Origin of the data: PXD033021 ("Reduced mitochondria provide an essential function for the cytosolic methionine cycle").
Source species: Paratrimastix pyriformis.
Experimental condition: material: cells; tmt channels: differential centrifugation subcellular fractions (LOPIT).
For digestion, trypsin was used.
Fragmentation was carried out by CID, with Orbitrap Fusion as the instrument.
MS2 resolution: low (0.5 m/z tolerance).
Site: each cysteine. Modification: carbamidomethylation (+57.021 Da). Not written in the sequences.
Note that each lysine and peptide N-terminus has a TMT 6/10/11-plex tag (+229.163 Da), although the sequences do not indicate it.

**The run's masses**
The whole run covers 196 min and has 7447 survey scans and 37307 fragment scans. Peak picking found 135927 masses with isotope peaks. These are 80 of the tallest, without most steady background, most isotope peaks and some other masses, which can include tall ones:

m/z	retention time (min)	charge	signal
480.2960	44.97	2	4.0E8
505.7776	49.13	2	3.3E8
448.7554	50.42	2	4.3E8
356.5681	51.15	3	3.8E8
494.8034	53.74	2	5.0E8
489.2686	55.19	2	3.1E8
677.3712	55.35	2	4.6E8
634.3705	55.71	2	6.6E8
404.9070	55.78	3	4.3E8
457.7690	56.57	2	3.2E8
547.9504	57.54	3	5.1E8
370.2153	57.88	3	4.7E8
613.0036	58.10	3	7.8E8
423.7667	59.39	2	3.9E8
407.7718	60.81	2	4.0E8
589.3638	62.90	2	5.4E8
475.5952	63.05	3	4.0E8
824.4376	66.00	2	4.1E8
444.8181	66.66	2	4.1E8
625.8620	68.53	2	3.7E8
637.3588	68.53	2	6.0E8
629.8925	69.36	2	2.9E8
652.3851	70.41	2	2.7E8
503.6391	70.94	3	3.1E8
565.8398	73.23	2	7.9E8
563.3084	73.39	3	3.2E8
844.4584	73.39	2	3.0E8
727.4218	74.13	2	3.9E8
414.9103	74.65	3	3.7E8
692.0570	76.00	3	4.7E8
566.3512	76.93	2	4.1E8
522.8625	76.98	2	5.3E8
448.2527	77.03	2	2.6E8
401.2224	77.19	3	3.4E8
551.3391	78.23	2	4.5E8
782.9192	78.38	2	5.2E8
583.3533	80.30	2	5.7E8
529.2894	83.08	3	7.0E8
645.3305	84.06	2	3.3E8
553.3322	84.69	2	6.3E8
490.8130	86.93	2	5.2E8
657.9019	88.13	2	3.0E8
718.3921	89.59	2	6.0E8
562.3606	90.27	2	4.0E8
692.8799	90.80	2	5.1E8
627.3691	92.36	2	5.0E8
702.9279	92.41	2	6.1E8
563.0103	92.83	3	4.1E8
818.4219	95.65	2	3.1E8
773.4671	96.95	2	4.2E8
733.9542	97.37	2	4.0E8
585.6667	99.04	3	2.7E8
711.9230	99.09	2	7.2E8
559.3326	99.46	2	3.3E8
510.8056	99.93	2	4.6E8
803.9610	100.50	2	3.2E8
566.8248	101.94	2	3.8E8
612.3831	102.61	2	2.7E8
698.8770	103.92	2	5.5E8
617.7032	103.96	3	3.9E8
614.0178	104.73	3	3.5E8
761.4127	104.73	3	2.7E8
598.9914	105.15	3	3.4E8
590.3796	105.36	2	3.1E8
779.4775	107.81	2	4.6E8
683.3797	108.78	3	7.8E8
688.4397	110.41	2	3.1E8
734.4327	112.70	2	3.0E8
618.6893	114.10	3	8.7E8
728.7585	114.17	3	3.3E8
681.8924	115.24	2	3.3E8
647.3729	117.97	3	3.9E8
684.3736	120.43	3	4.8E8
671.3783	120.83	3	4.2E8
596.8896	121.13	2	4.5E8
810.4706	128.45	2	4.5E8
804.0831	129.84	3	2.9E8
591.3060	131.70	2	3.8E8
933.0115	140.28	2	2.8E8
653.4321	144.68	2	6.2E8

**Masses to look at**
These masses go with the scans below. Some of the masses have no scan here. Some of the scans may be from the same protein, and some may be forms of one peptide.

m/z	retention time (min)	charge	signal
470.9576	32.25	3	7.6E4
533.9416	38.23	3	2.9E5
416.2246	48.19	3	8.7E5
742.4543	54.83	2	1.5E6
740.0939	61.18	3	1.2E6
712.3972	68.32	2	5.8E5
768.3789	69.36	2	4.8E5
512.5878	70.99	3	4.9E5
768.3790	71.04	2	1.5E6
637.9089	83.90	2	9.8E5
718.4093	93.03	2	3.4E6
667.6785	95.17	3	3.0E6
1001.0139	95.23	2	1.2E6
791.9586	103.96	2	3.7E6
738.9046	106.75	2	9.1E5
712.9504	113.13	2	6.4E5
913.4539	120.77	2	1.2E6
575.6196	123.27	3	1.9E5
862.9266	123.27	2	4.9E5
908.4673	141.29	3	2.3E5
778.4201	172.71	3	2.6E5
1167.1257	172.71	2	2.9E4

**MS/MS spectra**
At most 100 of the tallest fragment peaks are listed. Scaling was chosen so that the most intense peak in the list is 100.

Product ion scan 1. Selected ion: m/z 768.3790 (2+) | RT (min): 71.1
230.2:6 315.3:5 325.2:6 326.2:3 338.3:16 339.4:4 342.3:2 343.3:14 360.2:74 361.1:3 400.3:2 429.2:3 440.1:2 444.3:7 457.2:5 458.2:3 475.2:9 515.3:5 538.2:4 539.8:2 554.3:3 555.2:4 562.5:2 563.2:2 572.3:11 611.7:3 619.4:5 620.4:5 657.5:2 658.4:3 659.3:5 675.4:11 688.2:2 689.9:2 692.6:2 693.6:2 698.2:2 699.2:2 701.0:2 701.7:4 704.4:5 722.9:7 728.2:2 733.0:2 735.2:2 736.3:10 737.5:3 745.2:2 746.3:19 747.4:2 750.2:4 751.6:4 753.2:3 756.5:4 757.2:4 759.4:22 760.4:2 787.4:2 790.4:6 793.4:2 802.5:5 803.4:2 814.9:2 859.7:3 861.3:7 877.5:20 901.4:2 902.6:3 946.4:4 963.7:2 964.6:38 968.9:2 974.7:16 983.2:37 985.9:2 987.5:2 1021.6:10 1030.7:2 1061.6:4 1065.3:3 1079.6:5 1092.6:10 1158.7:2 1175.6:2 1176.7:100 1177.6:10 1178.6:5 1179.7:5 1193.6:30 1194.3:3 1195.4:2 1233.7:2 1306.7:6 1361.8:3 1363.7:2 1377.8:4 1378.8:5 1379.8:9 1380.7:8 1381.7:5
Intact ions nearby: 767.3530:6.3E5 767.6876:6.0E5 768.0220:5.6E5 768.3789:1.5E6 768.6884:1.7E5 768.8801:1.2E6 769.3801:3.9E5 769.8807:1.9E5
Likeliest peptide: ITACAMSPN[+0.9840]GQR
Estimated probability: 99%
Protein: 66 kDa stress protein (PAPYR_7078, A0ABQ8UDW7)
Ions assigned: 360.2 is y3, 475.2 is y4, 572.3 is y5, 659.3 is y6, 790.4 is y7, 861.3 is y8, 1021.6 is y9, 1092.6 is y10, 1193.6 is y11, 343.3 is b1, 444.3 is b2, 515.3 is b3, 675.4 is b4, 746.3 is b5, 877.5 is b6, 964.6 is b7, 1061.6 is b8, 1176.7 is b9, 1233.7 is b10, 1361.8 is b11, 342.3 is y3-H2O, 457.2 is y4-H2O, 554.3 is y5-H2O, 555.2 is y5-NH3, 1175.6 is y11-H2O, 657.5 is b4-H2O, 946.4 is b7-H2O, 1158.7 is b9-H2O, 315.3 is a1, 759.4 is parent-H2O++, 361.1 is y3 iso1, 747.4 is b5 iso1, 1177.6 is b9 iso1

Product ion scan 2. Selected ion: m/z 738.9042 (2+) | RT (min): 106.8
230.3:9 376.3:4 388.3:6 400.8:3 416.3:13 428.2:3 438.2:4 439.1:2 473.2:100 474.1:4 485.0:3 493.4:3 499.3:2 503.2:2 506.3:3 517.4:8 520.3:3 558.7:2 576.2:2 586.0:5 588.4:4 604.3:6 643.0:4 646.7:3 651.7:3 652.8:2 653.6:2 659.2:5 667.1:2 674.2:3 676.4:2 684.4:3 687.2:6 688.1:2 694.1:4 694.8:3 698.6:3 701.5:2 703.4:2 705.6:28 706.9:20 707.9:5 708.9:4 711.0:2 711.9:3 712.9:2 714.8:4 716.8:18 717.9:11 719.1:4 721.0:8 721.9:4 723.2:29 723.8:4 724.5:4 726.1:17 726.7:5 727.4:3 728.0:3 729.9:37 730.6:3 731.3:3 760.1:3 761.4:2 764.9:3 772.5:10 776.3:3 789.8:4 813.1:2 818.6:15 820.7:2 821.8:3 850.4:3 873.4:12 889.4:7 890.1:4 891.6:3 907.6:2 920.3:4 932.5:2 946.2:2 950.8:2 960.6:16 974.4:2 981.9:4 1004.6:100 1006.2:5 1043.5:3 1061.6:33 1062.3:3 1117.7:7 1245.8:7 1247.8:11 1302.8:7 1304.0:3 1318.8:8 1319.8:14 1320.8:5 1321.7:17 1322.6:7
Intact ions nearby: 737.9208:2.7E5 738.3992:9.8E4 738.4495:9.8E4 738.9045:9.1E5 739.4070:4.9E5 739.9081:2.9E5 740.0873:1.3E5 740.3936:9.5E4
Likeliest peptide: WTSTLADLQGR
Estimated probability: 99%
Protein: Dynein heavy chain 6 (PAPYR_5075, A0ABQ8UIG7)
Ions assigned: 473.2 is y4, 588.4 is y5, 772.5 is y7, 873.4 is y8, 960.6 is y9, 1061.6 is y10, 416.3 is b1, 517.4 is b2, 604.3 is b3, 705.6 is b4, 818.6 is b5, 1004.6 is b7, 1117.7 is b8, 1245.8 is b9, 1302.8 is b10, 499.3 is b2-H2O, 388.3 is a1, 729.9 is parent-H2O++, 474.1 is y4 iso1, 1304.0 is b10 iso1

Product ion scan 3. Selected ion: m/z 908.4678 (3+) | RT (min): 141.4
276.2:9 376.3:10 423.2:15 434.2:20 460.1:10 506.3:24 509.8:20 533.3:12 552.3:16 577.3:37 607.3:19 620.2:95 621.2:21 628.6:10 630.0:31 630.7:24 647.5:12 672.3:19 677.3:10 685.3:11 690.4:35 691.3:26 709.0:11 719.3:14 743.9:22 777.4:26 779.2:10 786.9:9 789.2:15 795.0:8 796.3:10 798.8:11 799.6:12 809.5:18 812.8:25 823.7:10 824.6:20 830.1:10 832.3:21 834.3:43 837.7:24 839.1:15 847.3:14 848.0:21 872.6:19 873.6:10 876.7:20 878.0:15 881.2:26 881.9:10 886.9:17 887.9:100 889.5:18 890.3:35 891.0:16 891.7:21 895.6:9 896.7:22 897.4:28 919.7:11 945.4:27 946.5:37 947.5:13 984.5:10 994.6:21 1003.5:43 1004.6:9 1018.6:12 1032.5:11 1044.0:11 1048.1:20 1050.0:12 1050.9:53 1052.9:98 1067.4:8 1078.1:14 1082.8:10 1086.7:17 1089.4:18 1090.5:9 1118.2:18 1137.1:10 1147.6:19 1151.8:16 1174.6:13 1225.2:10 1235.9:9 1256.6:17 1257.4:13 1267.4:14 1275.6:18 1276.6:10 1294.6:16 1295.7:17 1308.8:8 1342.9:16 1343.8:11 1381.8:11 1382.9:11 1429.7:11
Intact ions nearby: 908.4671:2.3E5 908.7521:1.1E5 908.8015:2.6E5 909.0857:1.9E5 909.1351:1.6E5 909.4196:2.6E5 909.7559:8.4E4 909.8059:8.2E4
Likeliest peptide: SNFVNQVEFSPDNALLVSVGSDR
Estimated probability: 90%
Protein: 66 kDa stress protein (PAPYR_7078, A0ABQ8UDW7)
Ions assigned: 434.2 is y4, 533.3 is y5, 620.2 is y6, 719.3 is y7, 832.3 is y8, 945.4 is y9, 1342.9 is y13, 1429.7 is y14, 789.2 is y15++, 677.3 is b4, 1018.6 is b7, 1147.6 is b8, 1294.6 is b9, 1381.8 is b10, 890.3 is b14++, 946.5 is b15++, 1052.9 is b17++, 621.2 is y6 iso1, 1343.8 is y13 iso1, 1382.9 is b10 iso1

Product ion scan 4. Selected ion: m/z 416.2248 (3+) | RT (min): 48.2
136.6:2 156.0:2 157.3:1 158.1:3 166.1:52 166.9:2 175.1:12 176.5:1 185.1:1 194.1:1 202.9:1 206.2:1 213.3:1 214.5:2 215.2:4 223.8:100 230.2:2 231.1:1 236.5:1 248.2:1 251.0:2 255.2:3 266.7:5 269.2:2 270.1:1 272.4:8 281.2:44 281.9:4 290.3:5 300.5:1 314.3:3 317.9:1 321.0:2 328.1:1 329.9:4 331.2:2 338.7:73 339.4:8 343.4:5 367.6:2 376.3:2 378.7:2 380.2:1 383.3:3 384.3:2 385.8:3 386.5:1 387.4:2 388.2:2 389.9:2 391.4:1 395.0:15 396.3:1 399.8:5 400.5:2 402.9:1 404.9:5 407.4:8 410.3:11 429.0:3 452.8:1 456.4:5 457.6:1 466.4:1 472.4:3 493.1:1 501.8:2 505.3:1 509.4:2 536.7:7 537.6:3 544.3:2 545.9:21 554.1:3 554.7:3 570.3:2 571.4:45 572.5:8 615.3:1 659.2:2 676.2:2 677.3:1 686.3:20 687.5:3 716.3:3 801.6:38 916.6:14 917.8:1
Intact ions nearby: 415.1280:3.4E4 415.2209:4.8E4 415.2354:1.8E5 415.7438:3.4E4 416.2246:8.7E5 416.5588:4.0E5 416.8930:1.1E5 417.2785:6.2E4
Likeliest peptide: LIDDDDRR
Estimated probability: 99%
Protein: Dynein heavy chain 6 (PAPYR_5075, A0ABQ8UIG7)
Ions assigned: 175.1 is y1, 166.1 is y2++, 223.8 is y3++, 281.2 is y4++, 676.2 is y5, 338.7 is y5++, 343.4 is b1, 456.4 is b2, 571.4 is b3, 686.3 is b4, 801.6 is b5, 916.6 is b6, 536.7 is b7++, 158.1 is y1-NH3, 314.3 is y2-NH3, 410.3 is parent-H2O+++, 572.5 is b3 iso1, 677.3 is y5 iso1, 687.5 is b4 iso1, 917.8 is b6 iso1

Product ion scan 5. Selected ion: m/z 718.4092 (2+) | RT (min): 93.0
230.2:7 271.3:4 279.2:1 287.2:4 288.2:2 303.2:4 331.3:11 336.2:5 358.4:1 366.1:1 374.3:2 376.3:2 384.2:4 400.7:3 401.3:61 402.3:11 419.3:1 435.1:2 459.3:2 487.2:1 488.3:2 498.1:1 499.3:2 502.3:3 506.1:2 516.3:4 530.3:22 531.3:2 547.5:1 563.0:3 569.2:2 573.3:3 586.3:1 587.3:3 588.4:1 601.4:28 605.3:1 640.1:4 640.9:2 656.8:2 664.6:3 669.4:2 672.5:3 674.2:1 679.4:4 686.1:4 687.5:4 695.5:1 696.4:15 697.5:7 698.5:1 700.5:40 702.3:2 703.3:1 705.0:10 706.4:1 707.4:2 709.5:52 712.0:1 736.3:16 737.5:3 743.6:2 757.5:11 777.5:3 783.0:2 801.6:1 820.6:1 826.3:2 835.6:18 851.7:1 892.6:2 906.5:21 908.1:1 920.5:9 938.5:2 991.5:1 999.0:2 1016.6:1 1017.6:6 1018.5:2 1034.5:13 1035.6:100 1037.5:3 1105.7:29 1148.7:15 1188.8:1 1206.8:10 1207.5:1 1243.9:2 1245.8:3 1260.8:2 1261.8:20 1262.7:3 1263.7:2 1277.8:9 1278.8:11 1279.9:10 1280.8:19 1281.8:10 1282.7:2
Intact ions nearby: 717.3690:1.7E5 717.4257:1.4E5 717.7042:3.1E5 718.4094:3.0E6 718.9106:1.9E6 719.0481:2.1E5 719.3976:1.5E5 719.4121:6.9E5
Likeliest peptide: TAQAVGYDILR
Estimated probability: 99%
Protein: Pyrophosphate--fructose 6-phosphate 1-phosphotransferase (PAPYR_9092, A0ABQ8UDD2)
Ions assigned: 288.2 is y2, 401.3 is y3, 516.3 is y4, 679.4 is y5, 736.3 is y6, 835.6 is y7, 906.5 is y8, 1034.5 is y9, 1105.7 is y10, 331.3 is b1, 402.3 is b2, 530.3 is b3, 601.4 is b4, 700.5 is b5, 757.5 is b6, 920.5 is b7, 1035.6 is b8, 1148.7 is b9, 1261.8 is b10, 303.2 is a1, 374.3 is a2, 672.5 is a5, 892.6 is a7, 709.5 is parent-H2O++, 531.3 is b3 iso1, 737.5 is y6 iso1, 1262.7 is b10 iso1

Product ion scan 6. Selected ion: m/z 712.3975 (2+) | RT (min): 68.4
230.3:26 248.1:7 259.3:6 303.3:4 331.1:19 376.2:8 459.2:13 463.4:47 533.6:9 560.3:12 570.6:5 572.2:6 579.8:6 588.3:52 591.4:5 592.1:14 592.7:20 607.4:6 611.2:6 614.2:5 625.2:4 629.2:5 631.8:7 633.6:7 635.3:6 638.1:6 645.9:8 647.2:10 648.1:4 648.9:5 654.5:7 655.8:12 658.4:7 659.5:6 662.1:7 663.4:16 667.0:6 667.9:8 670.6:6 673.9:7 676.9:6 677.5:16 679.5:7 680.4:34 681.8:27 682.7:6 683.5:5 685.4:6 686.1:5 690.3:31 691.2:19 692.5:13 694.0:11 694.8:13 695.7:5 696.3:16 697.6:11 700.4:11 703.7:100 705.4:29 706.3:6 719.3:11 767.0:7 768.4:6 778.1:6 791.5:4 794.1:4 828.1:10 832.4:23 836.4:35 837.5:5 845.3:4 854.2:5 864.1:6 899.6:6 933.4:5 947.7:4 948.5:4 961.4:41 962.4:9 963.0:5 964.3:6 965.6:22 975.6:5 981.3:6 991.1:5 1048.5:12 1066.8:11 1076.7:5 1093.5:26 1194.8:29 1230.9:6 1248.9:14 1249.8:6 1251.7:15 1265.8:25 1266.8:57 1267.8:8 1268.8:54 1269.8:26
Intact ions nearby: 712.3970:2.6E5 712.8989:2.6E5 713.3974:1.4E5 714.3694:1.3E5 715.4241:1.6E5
Likeliest peptide: TQEMIESK
Estimated probability: 99%
Protein: Dynein heavy chain 6 (PAPYR_5075, A0ABQ8UIG7)
Ions assigned: 376.2 is y1, 463.4 is y2, 705.4 is y4, 836.4 is y5, 965.6 is y6, 1093.5 is y7, 331.1 is b1, 459.2 is b2, 588.3 is b3, 719.3 is b4, 832.4 is b5, 961.4 is b6, 1048.5 is b7, 948.5 is y6-NH3, 303.3 is a1, 560.3 is a3, 703.7 is parent-H2O++, 706.3 is y4 iso1, 837.5 is y5 iso1, 962.4 is b6 iso1

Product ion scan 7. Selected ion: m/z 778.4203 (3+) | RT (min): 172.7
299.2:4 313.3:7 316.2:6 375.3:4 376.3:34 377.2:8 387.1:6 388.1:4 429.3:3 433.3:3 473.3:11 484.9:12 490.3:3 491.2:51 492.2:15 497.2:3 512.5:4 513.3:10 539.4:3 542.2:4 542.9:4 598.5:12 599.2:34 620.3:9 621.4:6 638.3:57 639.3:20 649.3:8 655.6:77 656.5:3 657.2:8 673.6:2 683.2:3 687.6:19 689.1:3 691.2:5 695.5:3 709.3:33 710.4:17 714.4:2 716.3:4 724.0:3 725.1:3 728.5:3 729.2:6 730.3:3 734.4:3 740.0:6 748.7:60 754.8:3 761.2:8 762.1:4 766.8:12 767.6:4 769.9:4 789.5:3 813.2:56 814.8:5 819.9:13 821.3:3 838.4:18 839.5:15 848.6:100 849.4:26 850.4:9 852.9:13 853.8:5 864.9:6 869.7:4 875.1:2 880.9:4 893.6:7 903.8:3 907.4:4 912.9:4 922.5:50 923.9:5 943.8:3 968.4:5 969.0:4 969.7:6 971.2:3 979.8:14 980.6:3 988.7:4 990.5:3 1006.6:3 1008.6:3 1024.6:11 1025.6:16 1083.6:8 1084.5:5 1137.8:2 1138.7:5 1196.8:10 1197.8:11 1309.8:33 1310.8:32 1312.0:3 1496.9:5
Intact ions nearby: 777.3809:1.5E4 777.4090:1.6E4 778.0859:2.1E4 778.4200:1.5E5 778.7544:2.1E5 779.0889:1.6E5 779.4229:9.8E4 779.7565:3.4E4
Likeliest peptide: GPLGEEGVDLLWEAFDK
Estimated probability: 99%
Protein: Dynein heavy chain 6 (PAPYR_5075, A0ABQ8UIG7)
Ions assigned: 376.3 is y1, 491.2 is y2, 638.3 is y3, 709.3 is y4, 838.4 is y5, 1024.6 is y6, 761.2 is y11++, 497.2 is b3, 968.4 is b8, 484.9 is b8++, 1083.6 is b9, 542.2 is b9++, 599.2 is b10++, 1309.8 is b11, 655.6 is b11++, 748.7 is b12++, 813.2 is b13++, 848.6 is b14++, 922.5 is b15++, 979.8 is b16++, 473.3 is y2-H2O, 620.3 is y3-H2O, 1006.6 is y6-H2O, 377.2 is y1 iso1, 492.2 is y2 iso1, 639.3 is y3 iso1, 710.4 is y4 iso1, 1084.5 is b9 iso1, 1310.8 is b11 iso1

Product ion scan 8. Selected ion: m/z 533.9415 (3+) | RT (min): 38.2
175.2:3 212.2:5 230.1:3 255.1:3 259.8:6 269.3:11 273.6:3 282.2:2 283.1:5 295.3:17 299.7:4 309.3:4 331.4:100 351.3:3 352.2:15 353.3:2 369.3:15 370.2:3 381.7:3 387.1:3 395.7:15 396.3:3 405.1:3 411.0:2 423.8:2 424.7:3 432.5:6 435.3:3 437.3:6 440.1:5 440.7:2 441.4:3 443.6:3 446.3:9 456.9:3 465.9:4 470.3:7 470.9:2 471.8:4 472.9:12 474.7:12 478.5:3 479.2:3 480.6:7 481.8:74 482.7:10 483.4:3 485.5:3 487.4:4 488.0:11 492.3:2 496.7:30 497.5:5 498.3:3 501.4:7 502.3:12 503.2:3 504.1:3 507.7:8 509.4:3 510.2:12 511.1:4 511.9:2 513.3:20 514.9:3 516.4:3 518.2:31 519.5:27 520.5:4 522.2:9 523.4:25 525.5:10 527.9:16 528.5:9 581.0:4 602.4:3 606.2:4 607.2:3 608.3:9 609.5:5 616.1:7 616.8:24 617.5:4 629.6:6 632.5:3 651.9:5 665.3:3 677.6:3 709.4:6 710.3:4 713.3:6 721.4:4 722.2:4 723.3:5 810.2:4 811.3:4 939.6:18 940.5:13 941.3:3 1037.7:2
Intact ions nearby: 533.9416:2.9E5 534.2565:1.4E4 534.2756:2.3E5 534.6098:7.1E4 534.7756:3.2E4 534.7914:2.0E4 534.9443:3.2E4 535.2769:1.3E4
Likeliest peptide: RCDETTAPAPPR
Estimated probability: 99%
Protein: Dynein heavy chain 6 (PAPYR_5075, A0ABQ8UIG7)
Ions assigned: 175.2 is y1, 369.3 is y3, 269.3 is y5++, 709.4 is y7, 939.6 is y9, 527.9 is y10++, 331.4 is b3++, 395.7 is b4++, 446.3 is b5++, 496.7 is b6++, 352.2 is y3-NH3, 488.0 is b6-H2O++, 523.4 is b7-H2O++, 518.2 is a2, 353.3 is y3-NH3 iso1, 370.2 is y3 iso1, 940.5 is y9 iso1

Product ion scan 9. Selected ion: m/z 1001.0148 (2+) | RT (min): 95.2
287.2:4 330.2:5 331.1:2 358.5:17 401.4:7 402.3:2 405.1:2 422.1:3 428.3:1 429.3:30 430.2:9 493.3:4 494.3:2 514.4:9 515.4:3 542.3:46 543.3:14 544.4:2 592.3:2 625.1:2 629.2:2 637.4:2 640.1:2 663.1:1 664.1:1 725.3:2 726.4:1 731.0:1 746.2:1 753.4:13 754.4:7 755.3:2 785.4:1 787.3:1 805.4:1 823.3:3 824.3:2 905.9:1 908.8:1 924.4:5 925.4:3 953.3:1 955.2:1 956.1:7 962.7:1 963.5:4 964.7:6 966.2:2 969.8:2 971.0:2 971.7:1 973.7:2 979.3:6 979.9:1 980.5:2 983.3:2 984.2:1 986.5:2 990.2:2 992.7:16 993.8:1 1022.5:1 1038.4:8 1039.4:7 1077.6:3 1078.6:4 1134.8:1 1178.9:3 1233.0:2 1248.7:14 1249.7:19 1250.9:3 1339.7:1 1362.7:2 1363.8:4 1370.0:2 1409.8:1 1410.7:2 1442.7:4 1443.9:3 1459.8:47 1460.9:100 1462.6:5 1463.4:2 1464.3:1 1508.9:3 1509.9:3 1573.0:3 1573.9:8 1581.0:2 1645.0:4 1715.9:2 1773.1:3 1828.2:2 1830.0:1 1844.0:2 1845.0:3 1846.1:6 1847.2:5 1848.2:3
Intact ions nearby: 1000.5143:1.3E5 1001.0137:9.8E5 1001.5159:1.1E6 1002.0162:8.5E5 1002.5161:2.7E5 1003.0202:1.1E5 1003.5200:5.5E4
Likeliest peptide: GAALPNPINTCAVACSR
Estimated probability: 99%
Protein: 66 kDa stress protein (PAPYR_7078, A0ABQ8UDW7)
Ions assigned: 422.1 is y3, 493.3 is y4, 823.3 is y7, 924.4 is y8, 1038.4 is y9, 1248.7 is y11, 1459.8 is y13, 1573.0 is y14, 287.2 is b1, 358.5 is b2, 429.3 is b3, 542.3 is b4, 753.4 is b6, 963.5 is b8, 1077.6 is b9, 1178.9 is b10, 1508.9 is b13, 1442.7 is y13-NH3, 330.2 is a2, 401.4 is a3, 514.4 is a4, 430.2 is b3 iso1, 543.3 is b4 iso1, 754.4 is b6 iso1, 824.3 is y7 iso1, 925.4 is y8 iso1, 1443.9 is y13-NH3 iso1, 1509.9 is b13 iso1

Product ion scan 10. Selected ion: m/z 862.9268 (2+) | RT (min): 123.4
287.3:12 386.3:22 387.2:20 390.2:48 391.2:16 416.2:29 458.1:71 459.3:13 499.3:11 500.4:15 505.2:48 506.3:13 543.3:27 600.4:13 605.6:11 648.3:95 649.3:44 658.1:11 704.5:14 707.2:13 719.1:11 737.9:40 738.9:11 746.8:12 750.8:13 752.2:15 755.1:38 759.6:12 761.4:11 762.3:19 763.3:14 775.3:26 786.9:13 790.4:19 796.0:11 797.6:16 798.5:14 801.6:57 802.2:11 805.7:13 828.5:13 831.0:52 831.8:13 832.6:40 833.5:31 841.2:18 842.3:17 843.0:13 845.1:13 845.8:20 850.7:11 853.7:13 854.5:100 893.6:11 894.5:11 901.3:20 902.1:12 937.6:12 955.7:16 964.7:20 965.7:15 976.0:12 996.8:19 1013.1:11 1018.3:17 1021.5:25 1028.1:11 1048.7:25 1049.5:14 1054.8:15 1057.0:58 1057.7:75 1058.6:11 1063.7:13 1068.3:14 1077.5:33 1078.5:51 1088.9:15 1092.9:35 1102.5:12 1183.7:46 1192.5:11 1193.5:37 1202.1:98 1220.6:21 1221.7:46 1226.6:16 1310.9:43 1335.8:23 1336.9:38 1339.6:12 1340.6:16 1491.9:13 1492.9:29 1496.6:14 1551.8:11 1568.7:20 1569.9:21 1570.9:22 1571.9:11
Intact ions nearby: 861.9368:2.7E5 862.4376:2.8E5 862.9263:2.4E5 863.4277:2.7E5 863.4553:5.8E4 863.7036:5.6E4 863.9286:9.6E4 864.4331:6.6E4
Likeliest peptide: GVFDLAWSDDSQR
Estimated probability: 99%
Protein: 66 kDa stress protein (PAPYR_7078, A0ABQ8UDW7)
Ions assigned: 390.2 is y3, 505.2 is y4, 707.2 is y6, 1077.5 is y9, 1192.5 is y10, 1339.6 is y11, 386.3 is b2, 648.3 is b4, 761.4 is b5, 832.6 is b6, 1220.6 is b9, 391.2 is y3 iso1, 506.3 is y4 iso1, 649.3 is b4 iso1

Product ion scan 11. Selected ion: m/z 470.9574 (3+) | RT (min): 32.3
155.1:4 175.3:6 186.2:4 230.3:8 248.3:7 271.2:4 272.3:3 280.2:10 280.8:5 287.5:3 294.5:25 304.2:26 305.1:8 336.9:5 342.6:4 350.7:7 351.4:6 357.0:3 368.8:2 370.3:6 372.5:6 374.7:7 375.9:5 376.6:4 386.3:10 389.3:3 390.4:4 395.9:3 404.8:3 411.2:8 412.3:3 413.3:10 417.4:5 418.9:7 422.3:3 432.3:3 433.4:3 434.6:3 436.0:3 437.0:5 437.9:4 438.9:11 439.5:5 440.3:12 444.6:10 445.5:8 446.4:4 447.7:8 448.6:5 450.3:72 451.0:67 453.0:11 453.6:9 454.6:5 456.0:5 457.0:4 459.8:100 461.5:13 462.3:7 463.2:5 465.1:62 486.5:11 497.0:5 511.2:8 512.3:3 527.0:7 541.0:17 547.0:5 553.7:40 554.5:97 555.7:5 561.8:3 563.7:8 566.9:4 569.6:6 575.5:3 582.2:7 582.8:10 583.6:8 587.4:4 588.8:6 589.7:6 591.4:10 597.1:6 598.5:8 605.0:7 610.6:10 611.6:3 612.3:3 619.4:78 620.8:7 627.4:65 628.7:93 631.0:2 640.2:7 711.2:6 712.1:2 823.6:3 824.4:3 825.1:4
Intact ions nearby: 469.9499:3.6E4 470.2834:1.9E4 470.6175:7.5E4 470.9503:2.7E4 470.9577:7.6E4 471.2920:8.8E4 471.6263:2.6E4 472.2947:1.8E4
Likeliest peptide: KLAEAHQR
Estimated probability: 95%
Protein: Uncharacterized protein (PAPYR_5870, A0ABQ8UGV5)
Ions assigned: 440.3 is y3, 511.2 is y4, 824.4 is y7, 587.4 is b1, 294.5 is b1++, 386.3 is b3++, 486.5 is b5++, 465.1 is parent-H2O+++, 512.3 is y4 iso1

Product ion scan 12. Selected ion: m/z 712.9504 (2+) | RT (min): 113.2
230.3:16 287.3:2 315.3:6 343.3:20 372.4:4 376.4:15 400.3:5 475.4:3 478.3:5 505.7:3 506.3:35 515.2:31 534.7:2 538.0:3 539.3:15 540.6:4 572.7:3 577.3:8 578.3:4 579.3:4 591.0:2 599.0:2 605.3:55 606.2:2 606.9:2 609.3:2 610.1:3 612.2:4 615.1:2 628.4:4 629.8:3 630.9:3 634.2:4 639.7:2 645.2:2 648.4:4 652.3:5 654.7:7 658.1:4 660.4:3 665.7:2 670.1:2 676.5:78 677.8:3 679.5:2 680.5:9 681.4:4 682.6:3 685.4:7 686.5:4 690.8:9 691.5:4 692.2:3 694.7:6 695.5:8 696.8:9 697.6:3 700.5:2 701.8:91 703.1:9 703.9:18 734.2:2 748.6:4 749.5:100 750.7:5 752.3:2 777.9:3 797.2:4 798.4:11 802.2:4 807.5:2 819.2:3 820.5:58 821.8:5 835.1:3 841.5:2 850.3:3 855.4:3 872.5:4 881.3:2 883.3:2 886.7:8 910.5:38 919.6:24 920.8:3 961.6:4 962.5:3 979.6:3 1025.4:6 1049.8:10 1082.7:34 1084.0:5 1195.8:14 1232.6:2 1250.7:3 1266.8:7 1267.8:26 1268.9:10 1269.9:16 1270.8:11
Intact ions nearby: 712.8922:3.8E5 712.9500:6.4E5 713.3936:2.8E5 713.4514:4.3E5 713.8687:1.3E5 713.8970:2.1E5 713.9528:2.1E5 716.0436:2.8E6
Likeliest peptide: LYVAPLYK
Estimated probability: 99%
Protein: Dynein heavy chain 6 (PAPYR_5075, A0ABQ8UIG7)
Ions assigned: 376.4 is y1, 539.3 is y2, 652.3 is y3, 749.5 is y4, 820.5 is y5, 919.6 is y6, 1082.7 is y7, 343.3 is b1, 506.3 is b2, 605.3 is b3, 676.5 is b4, 886.7 is b6, 1049.8 is b7, 315.3 is a1, 478.3 is a2, 577.3 is a3, 703.9 is parent-H2O++, 606.2 is b3 iso1, 920.8 is y6 iso1

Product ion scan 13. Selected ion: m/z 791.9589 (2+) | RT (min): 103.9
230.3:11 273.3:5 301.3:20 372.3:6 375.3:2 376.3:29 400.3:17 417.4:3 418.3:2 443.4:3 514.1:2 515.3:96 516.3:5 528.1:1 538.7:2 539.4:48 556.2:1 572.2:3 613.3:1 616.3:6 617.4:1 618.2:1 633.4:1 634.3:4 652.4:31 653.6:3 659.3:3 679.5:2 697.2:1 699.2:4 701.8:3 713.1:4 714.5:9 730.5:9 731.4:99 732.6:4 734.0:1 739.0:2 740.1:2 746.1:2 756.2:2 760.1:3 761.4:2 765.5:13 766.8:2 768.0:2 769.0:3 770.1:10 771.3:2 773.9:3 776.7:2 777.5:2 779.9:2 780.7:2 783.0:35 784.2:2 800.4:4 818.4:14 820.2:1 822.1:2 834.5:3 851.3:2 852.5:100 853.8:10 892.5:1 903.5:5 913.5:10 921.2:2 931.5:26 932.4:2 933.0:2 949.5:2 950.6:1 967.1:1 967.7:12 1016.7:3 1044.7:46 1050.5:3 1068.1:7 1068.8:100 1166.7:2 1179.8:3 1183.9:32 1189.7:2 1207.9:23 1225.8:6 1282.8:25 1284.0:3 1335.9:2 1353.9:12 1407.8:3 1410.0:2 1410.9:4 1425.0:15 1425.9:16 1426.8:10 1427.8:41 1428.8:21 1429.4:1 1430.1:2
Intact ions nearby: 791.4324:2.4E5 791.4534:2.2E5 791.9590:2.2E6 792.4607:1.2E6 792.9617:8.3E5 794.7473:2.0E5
Likeliest peptide: AVDTDSLLYK
Estimated probability: 99%
Protein: Pyrophosphate--fructose 6-phosphate 1-phosphotransferase (PAPYR_9092, A0ABQ8UDD2)
Ions assigned: 376.3 is y1, 539.4 is y2, 652.4 is y3, 765.5 is y4, 852.5 is y5, 967.7 is y6, 1068.8 is y7, 1183.9 is y8, 1282.8 is y9, 301.3 is b1, 400.3 is b2, 515.3 is b3, 616.3 is b4, 731.4 is b5, 818.4 is b6, 931.5 is b7, 1044.7 is b8, 1207.9 is b9, 834.5 is y5-H2O, 949.5 is y6-H2O, 800.4 is b6-H2O, 913.5 is b7-H2O, 273.3 is a1, 372.3 is a2, 903.5 is a7, 1016.7 is a8, 783.0 is parent-H2O++, 516.3 is b3 iso1, 617.4 is b4 iso1, 732.6 is b5 iso1, 932.4 is b7 iso1, 1284.0 is y9 iso1

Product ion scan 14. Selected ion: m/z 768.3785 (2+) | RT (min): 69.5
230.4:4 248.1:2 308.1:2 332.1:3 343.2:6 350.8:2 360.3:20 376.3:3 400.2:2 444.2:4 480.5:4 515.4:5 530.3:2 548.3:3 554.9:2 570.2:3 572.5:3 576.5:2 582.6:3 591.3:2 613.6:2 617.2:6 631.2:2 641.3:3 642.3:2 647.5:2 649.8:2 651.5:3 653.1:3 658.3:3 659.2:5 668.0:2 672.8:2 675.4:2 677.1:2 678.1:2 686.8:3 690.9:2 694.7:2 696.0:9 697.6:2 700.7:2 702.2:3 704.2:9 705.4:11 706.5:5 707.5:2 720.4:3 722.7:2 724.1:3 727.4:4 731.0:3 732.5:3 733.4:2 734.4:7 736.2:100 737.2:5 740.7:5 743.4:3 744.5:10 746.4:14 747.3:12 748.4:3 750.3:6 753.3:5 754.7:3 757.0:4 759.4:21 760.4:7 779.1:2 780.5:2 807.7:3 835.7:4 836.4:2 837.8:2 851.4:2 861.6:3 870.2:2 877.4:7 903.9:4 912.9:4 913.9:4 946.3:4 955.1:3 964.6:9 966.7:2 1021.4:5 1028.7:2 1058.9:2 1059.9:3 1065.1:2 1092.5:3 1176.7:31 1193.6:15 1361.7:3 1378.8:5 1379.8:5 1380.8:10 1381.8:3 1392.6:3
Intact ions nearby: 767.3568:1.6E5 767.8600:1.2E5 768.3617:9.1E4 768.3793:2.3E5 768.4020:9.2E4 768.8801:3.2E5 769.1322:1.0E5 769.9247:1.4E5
Same precursor as scan 1, but 2 min earlier. Recurring here: that scan's b7, b9, b11, y3, y6, y9, y10 and y11.
Likeliest peptide: ITACAMSPN[+0.9840]GQR
Estimated probability: 99%
Protein: 66 kDa stress protein (PAPYR_7078, A0ABQ8UDW7)
Ions assigned: 360.3 is y3, 659.2 is y6, 1021.4 is y9, 1092.5 is y10, 1193.6 is y11, 444.2 is b2, 515.4 is b3, 675.4 is b4, 746.4 is b5, 877.4 is b6, 964.6 is b7, 1176.7 is b9, 1361.7 is b11, 641.3 is y6-H2O, 759.4 is parent-H2O++

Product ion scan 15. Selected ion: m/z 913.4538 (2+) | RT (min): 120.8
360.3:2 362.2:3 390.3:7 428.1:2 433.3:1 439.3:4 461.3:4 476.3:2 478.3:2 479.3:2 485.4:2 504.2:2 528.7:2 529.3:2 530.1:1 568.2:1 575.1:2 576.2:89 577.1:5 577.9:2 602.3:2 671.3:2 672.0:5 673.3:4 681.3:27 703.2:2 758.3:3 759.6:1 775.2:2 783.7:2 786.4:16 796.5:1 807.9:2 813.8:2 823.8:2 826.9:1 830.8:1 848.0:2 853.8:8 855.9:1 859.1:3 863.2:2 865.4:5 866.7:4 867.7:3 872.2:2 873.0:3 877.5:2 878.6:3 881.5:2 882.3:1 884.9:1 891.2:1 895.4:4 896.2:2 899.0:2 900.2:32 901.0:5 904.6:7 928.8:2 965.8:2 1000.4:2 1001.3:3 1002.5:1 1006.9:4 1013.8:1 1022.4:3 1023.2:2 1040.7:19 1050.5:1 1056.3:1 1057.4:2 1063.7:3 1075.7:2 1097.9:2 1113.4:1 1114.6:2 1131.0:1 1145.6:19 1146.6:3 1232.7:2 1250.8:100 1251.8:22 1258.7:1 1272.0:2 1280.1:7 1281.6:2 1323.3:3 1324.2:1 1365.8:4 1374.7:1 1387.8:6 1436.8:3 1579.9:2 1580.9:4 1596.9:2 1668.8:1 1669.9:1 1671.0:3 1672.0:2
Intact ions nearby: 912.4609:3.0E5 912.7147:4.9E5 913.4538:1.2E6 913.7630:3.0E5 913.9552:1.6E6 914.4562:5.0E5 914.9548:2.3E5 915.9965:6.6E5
Likeliest peptide: CADPIPFDIEYTR
Estimated probability: 99%
Protein: Pyrophosphate--fructose 6-phosphate 1-phosphotransferase (PAPYR_9092, A0ABQ8UDD2)
Ions assigned: 439.3 is y3, 681.3 is y5, 1040.7 is y8, 1250.8 is y10, 1365.8 is y11, 1436.8 is y12, 390.3 is b1, 461.3 is b2, 576.2 is b3, 673.3 is b4, 786.4 is b5, 1145.6 is b8, 1387.8 is b10, 1022.4 is y8-H2O, 865.4 is b6-H2O, 362.2 is a1, 758.3 is a5, 904.6 is parent-H2O++, 577.1 is b3 iso1, 1146.6 is b8 iso1, 1251.8 is y10 iso1

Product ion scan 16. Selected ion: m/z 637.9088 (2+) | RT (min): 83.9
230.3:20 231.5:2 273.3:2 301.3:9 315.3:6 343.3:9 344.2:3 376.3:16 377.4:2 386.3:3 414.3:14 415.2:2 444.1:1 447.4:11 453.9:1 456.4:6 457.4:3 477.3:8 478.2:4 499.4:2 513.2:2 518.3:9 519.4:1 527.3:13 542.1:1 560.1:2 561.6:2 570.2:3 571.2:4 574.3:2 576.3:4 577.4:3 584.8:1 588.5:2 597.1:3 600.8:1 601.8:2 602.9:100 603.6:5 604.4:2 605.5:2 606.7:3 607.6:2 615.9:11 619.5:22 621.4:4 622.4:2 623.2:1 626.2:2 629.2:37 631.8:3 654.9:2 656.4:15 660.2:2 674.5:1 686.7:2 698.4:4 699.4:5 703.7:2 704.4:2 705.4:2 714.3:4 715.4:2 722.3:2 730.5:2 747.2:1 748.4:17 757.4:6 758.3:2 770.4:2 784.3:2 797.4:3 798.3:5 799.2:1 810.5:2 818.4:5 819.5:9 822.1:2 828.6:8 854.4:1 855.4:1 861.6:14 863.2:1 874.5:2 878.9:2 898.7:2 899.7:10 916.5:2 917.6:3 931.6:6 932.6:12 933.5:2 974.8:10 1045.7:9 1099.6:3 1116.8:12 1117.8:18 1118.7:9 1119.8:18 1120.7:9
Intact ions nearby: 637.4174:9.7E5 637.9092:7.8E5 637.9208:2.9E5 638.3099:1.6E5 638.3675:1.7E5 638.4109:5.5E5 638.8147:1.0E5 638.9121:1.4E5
Likeliest peptide: ALLETAAK
Estimated probability: 99%
Protein: Dynein heavy chain 6 (PAPYR_5075, A0ABQ8UIG7)
Ions assigned: 376.3 is y1, 447.4 is y2, 518.3 is y3, 619.5 is y4, 748.4 is y5, 861.6 is y6, 974.8 is y7, 301.3 is b1, 414.3 is b2, 527.3 is b3, 656.4 is b4, 828.6 is b6, 899.7 is b7, 730.5 is y5-H2O, 273.3 is a1, 386.3 is a2, 499.4 is a3, 629.2 is parent-H2O++, 377.4 is y1 iso1, 415.2 is b2 iso1, 519.4 is y3 iso1

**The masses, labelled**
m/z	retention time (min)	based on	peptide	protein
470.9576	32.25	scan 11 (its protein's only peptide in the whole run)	KLAEAHQR	Uncharacterized protein (A0ABQ8UGV5) (rests on one peptide)
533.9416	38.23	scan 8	RCDETTAPAPPR	Dynein heavy chain 6 (A0ABQ8UIG7)
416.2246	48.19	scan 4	LIDDDDRR	Dynein heavy chain 6 (A0ABQ8UIG7)
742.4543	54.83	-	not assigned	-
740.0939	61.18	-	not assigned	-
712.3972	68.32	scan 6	TQEMIESK	Dynein heavy chain 6 (A0ABQ8UIG7)
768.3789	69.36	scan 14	ITACAMSPN[+0.9840]GQR	66 kDa stress protein (A0ABQ8UDW7)
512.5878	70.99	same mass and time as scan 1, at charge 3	ITACAMSPN[+0.9840]GQR	66 kDa stress protein (A0ABQ8UDW7)
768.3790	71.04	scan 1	ITACAMSPN[+0.9840]GQR	66 kDa stress protein (A0ABQ8UDW7)
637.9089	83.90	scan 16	ALLETAAK	Dynein heavy chain 6 (A0ABQ8UIG7)
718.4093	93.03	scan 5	TAQAVGYDILR	Pyrophosphate--fructose 6-phosphate 1-phosphotransferase (A0ABQ8UDD2)
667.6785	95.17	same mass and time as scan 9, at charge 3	GAALPNPINTCAVACSR	66 kDa stress protein (A0ABQ8UDW7)
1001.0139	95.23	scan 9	GAALPNPINTCAVACSR	66 kDa stress protein (A0ABQ8UDW7)
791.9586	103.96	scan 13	AVDTDSLLYK	Pyrophosphate--fructose 6-phosphate 1-phosphotransferase (A0ABQ8UDD2)
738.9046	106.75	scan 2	WTSTLADLQGR	Dynein heavy chain 6 (A0ABQ8UIG7)
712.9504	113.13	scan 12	LYVAPLYK	Dynein heavy chain 6 (A0ABQ8UIG7)
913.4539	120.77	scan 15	CADPIPFDIEYTR	Pyrophosphate--fructose 6-phosphate 1-phosphotransferase (A0ABQ8UDD2)
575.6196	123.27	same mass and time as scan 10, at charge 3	GVFDLAWSDDSQR	66 kDa stress protein (A0ABQ8UDW7)
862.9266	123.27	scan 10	GVFDLAWSDDSQR	66 kDa stress protein (A0ABQ8UDW7)
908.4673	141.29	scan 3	SNFVNQVEFSPDNALLVSVGSDR	66 kDa stress protein (A0ABQ8UDW7)
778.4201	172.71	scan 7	GPLGEEGVDLLWEAFDK	Dynein heavy chain 6 (A0ABQ8UIG7)
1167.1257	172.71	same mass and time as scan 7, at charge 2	GPLGEEGVDLLWEAFDK	Dynein heavy chain 6 (A0ABQ8UIG7)

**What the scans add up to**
- Scans 1, 3, 9, 10 and 14: 4 peptides of 66 kDa stress protein (PAPYR_7078, A0ABQ8UDW7). These scans cover residues 104-116, 190-212, 357-373 and 518-529 of its 651 residues.
- Scans 2, 4, 6, 7, 8, 12 and 16: 7 peptides of Dynein heavy chain 6 (PAPYR_5075, A0ABQ8UIG7). These scans cover residues 469-480, 2079-2095, 2306-2313, 2508-2515, 3138-3148, 3823-3830 and 4408-4415 of its 4464 residues.
- Scans 5, 13 and 15: 3 peptides of Pyrophosphate--fructose 6-phosphate 1-phosphotransferase (PAPYR_9092, A0ABQ8UDD2). These scans cover residues 171-181, 329-341 and 387-396 of its 517 residues.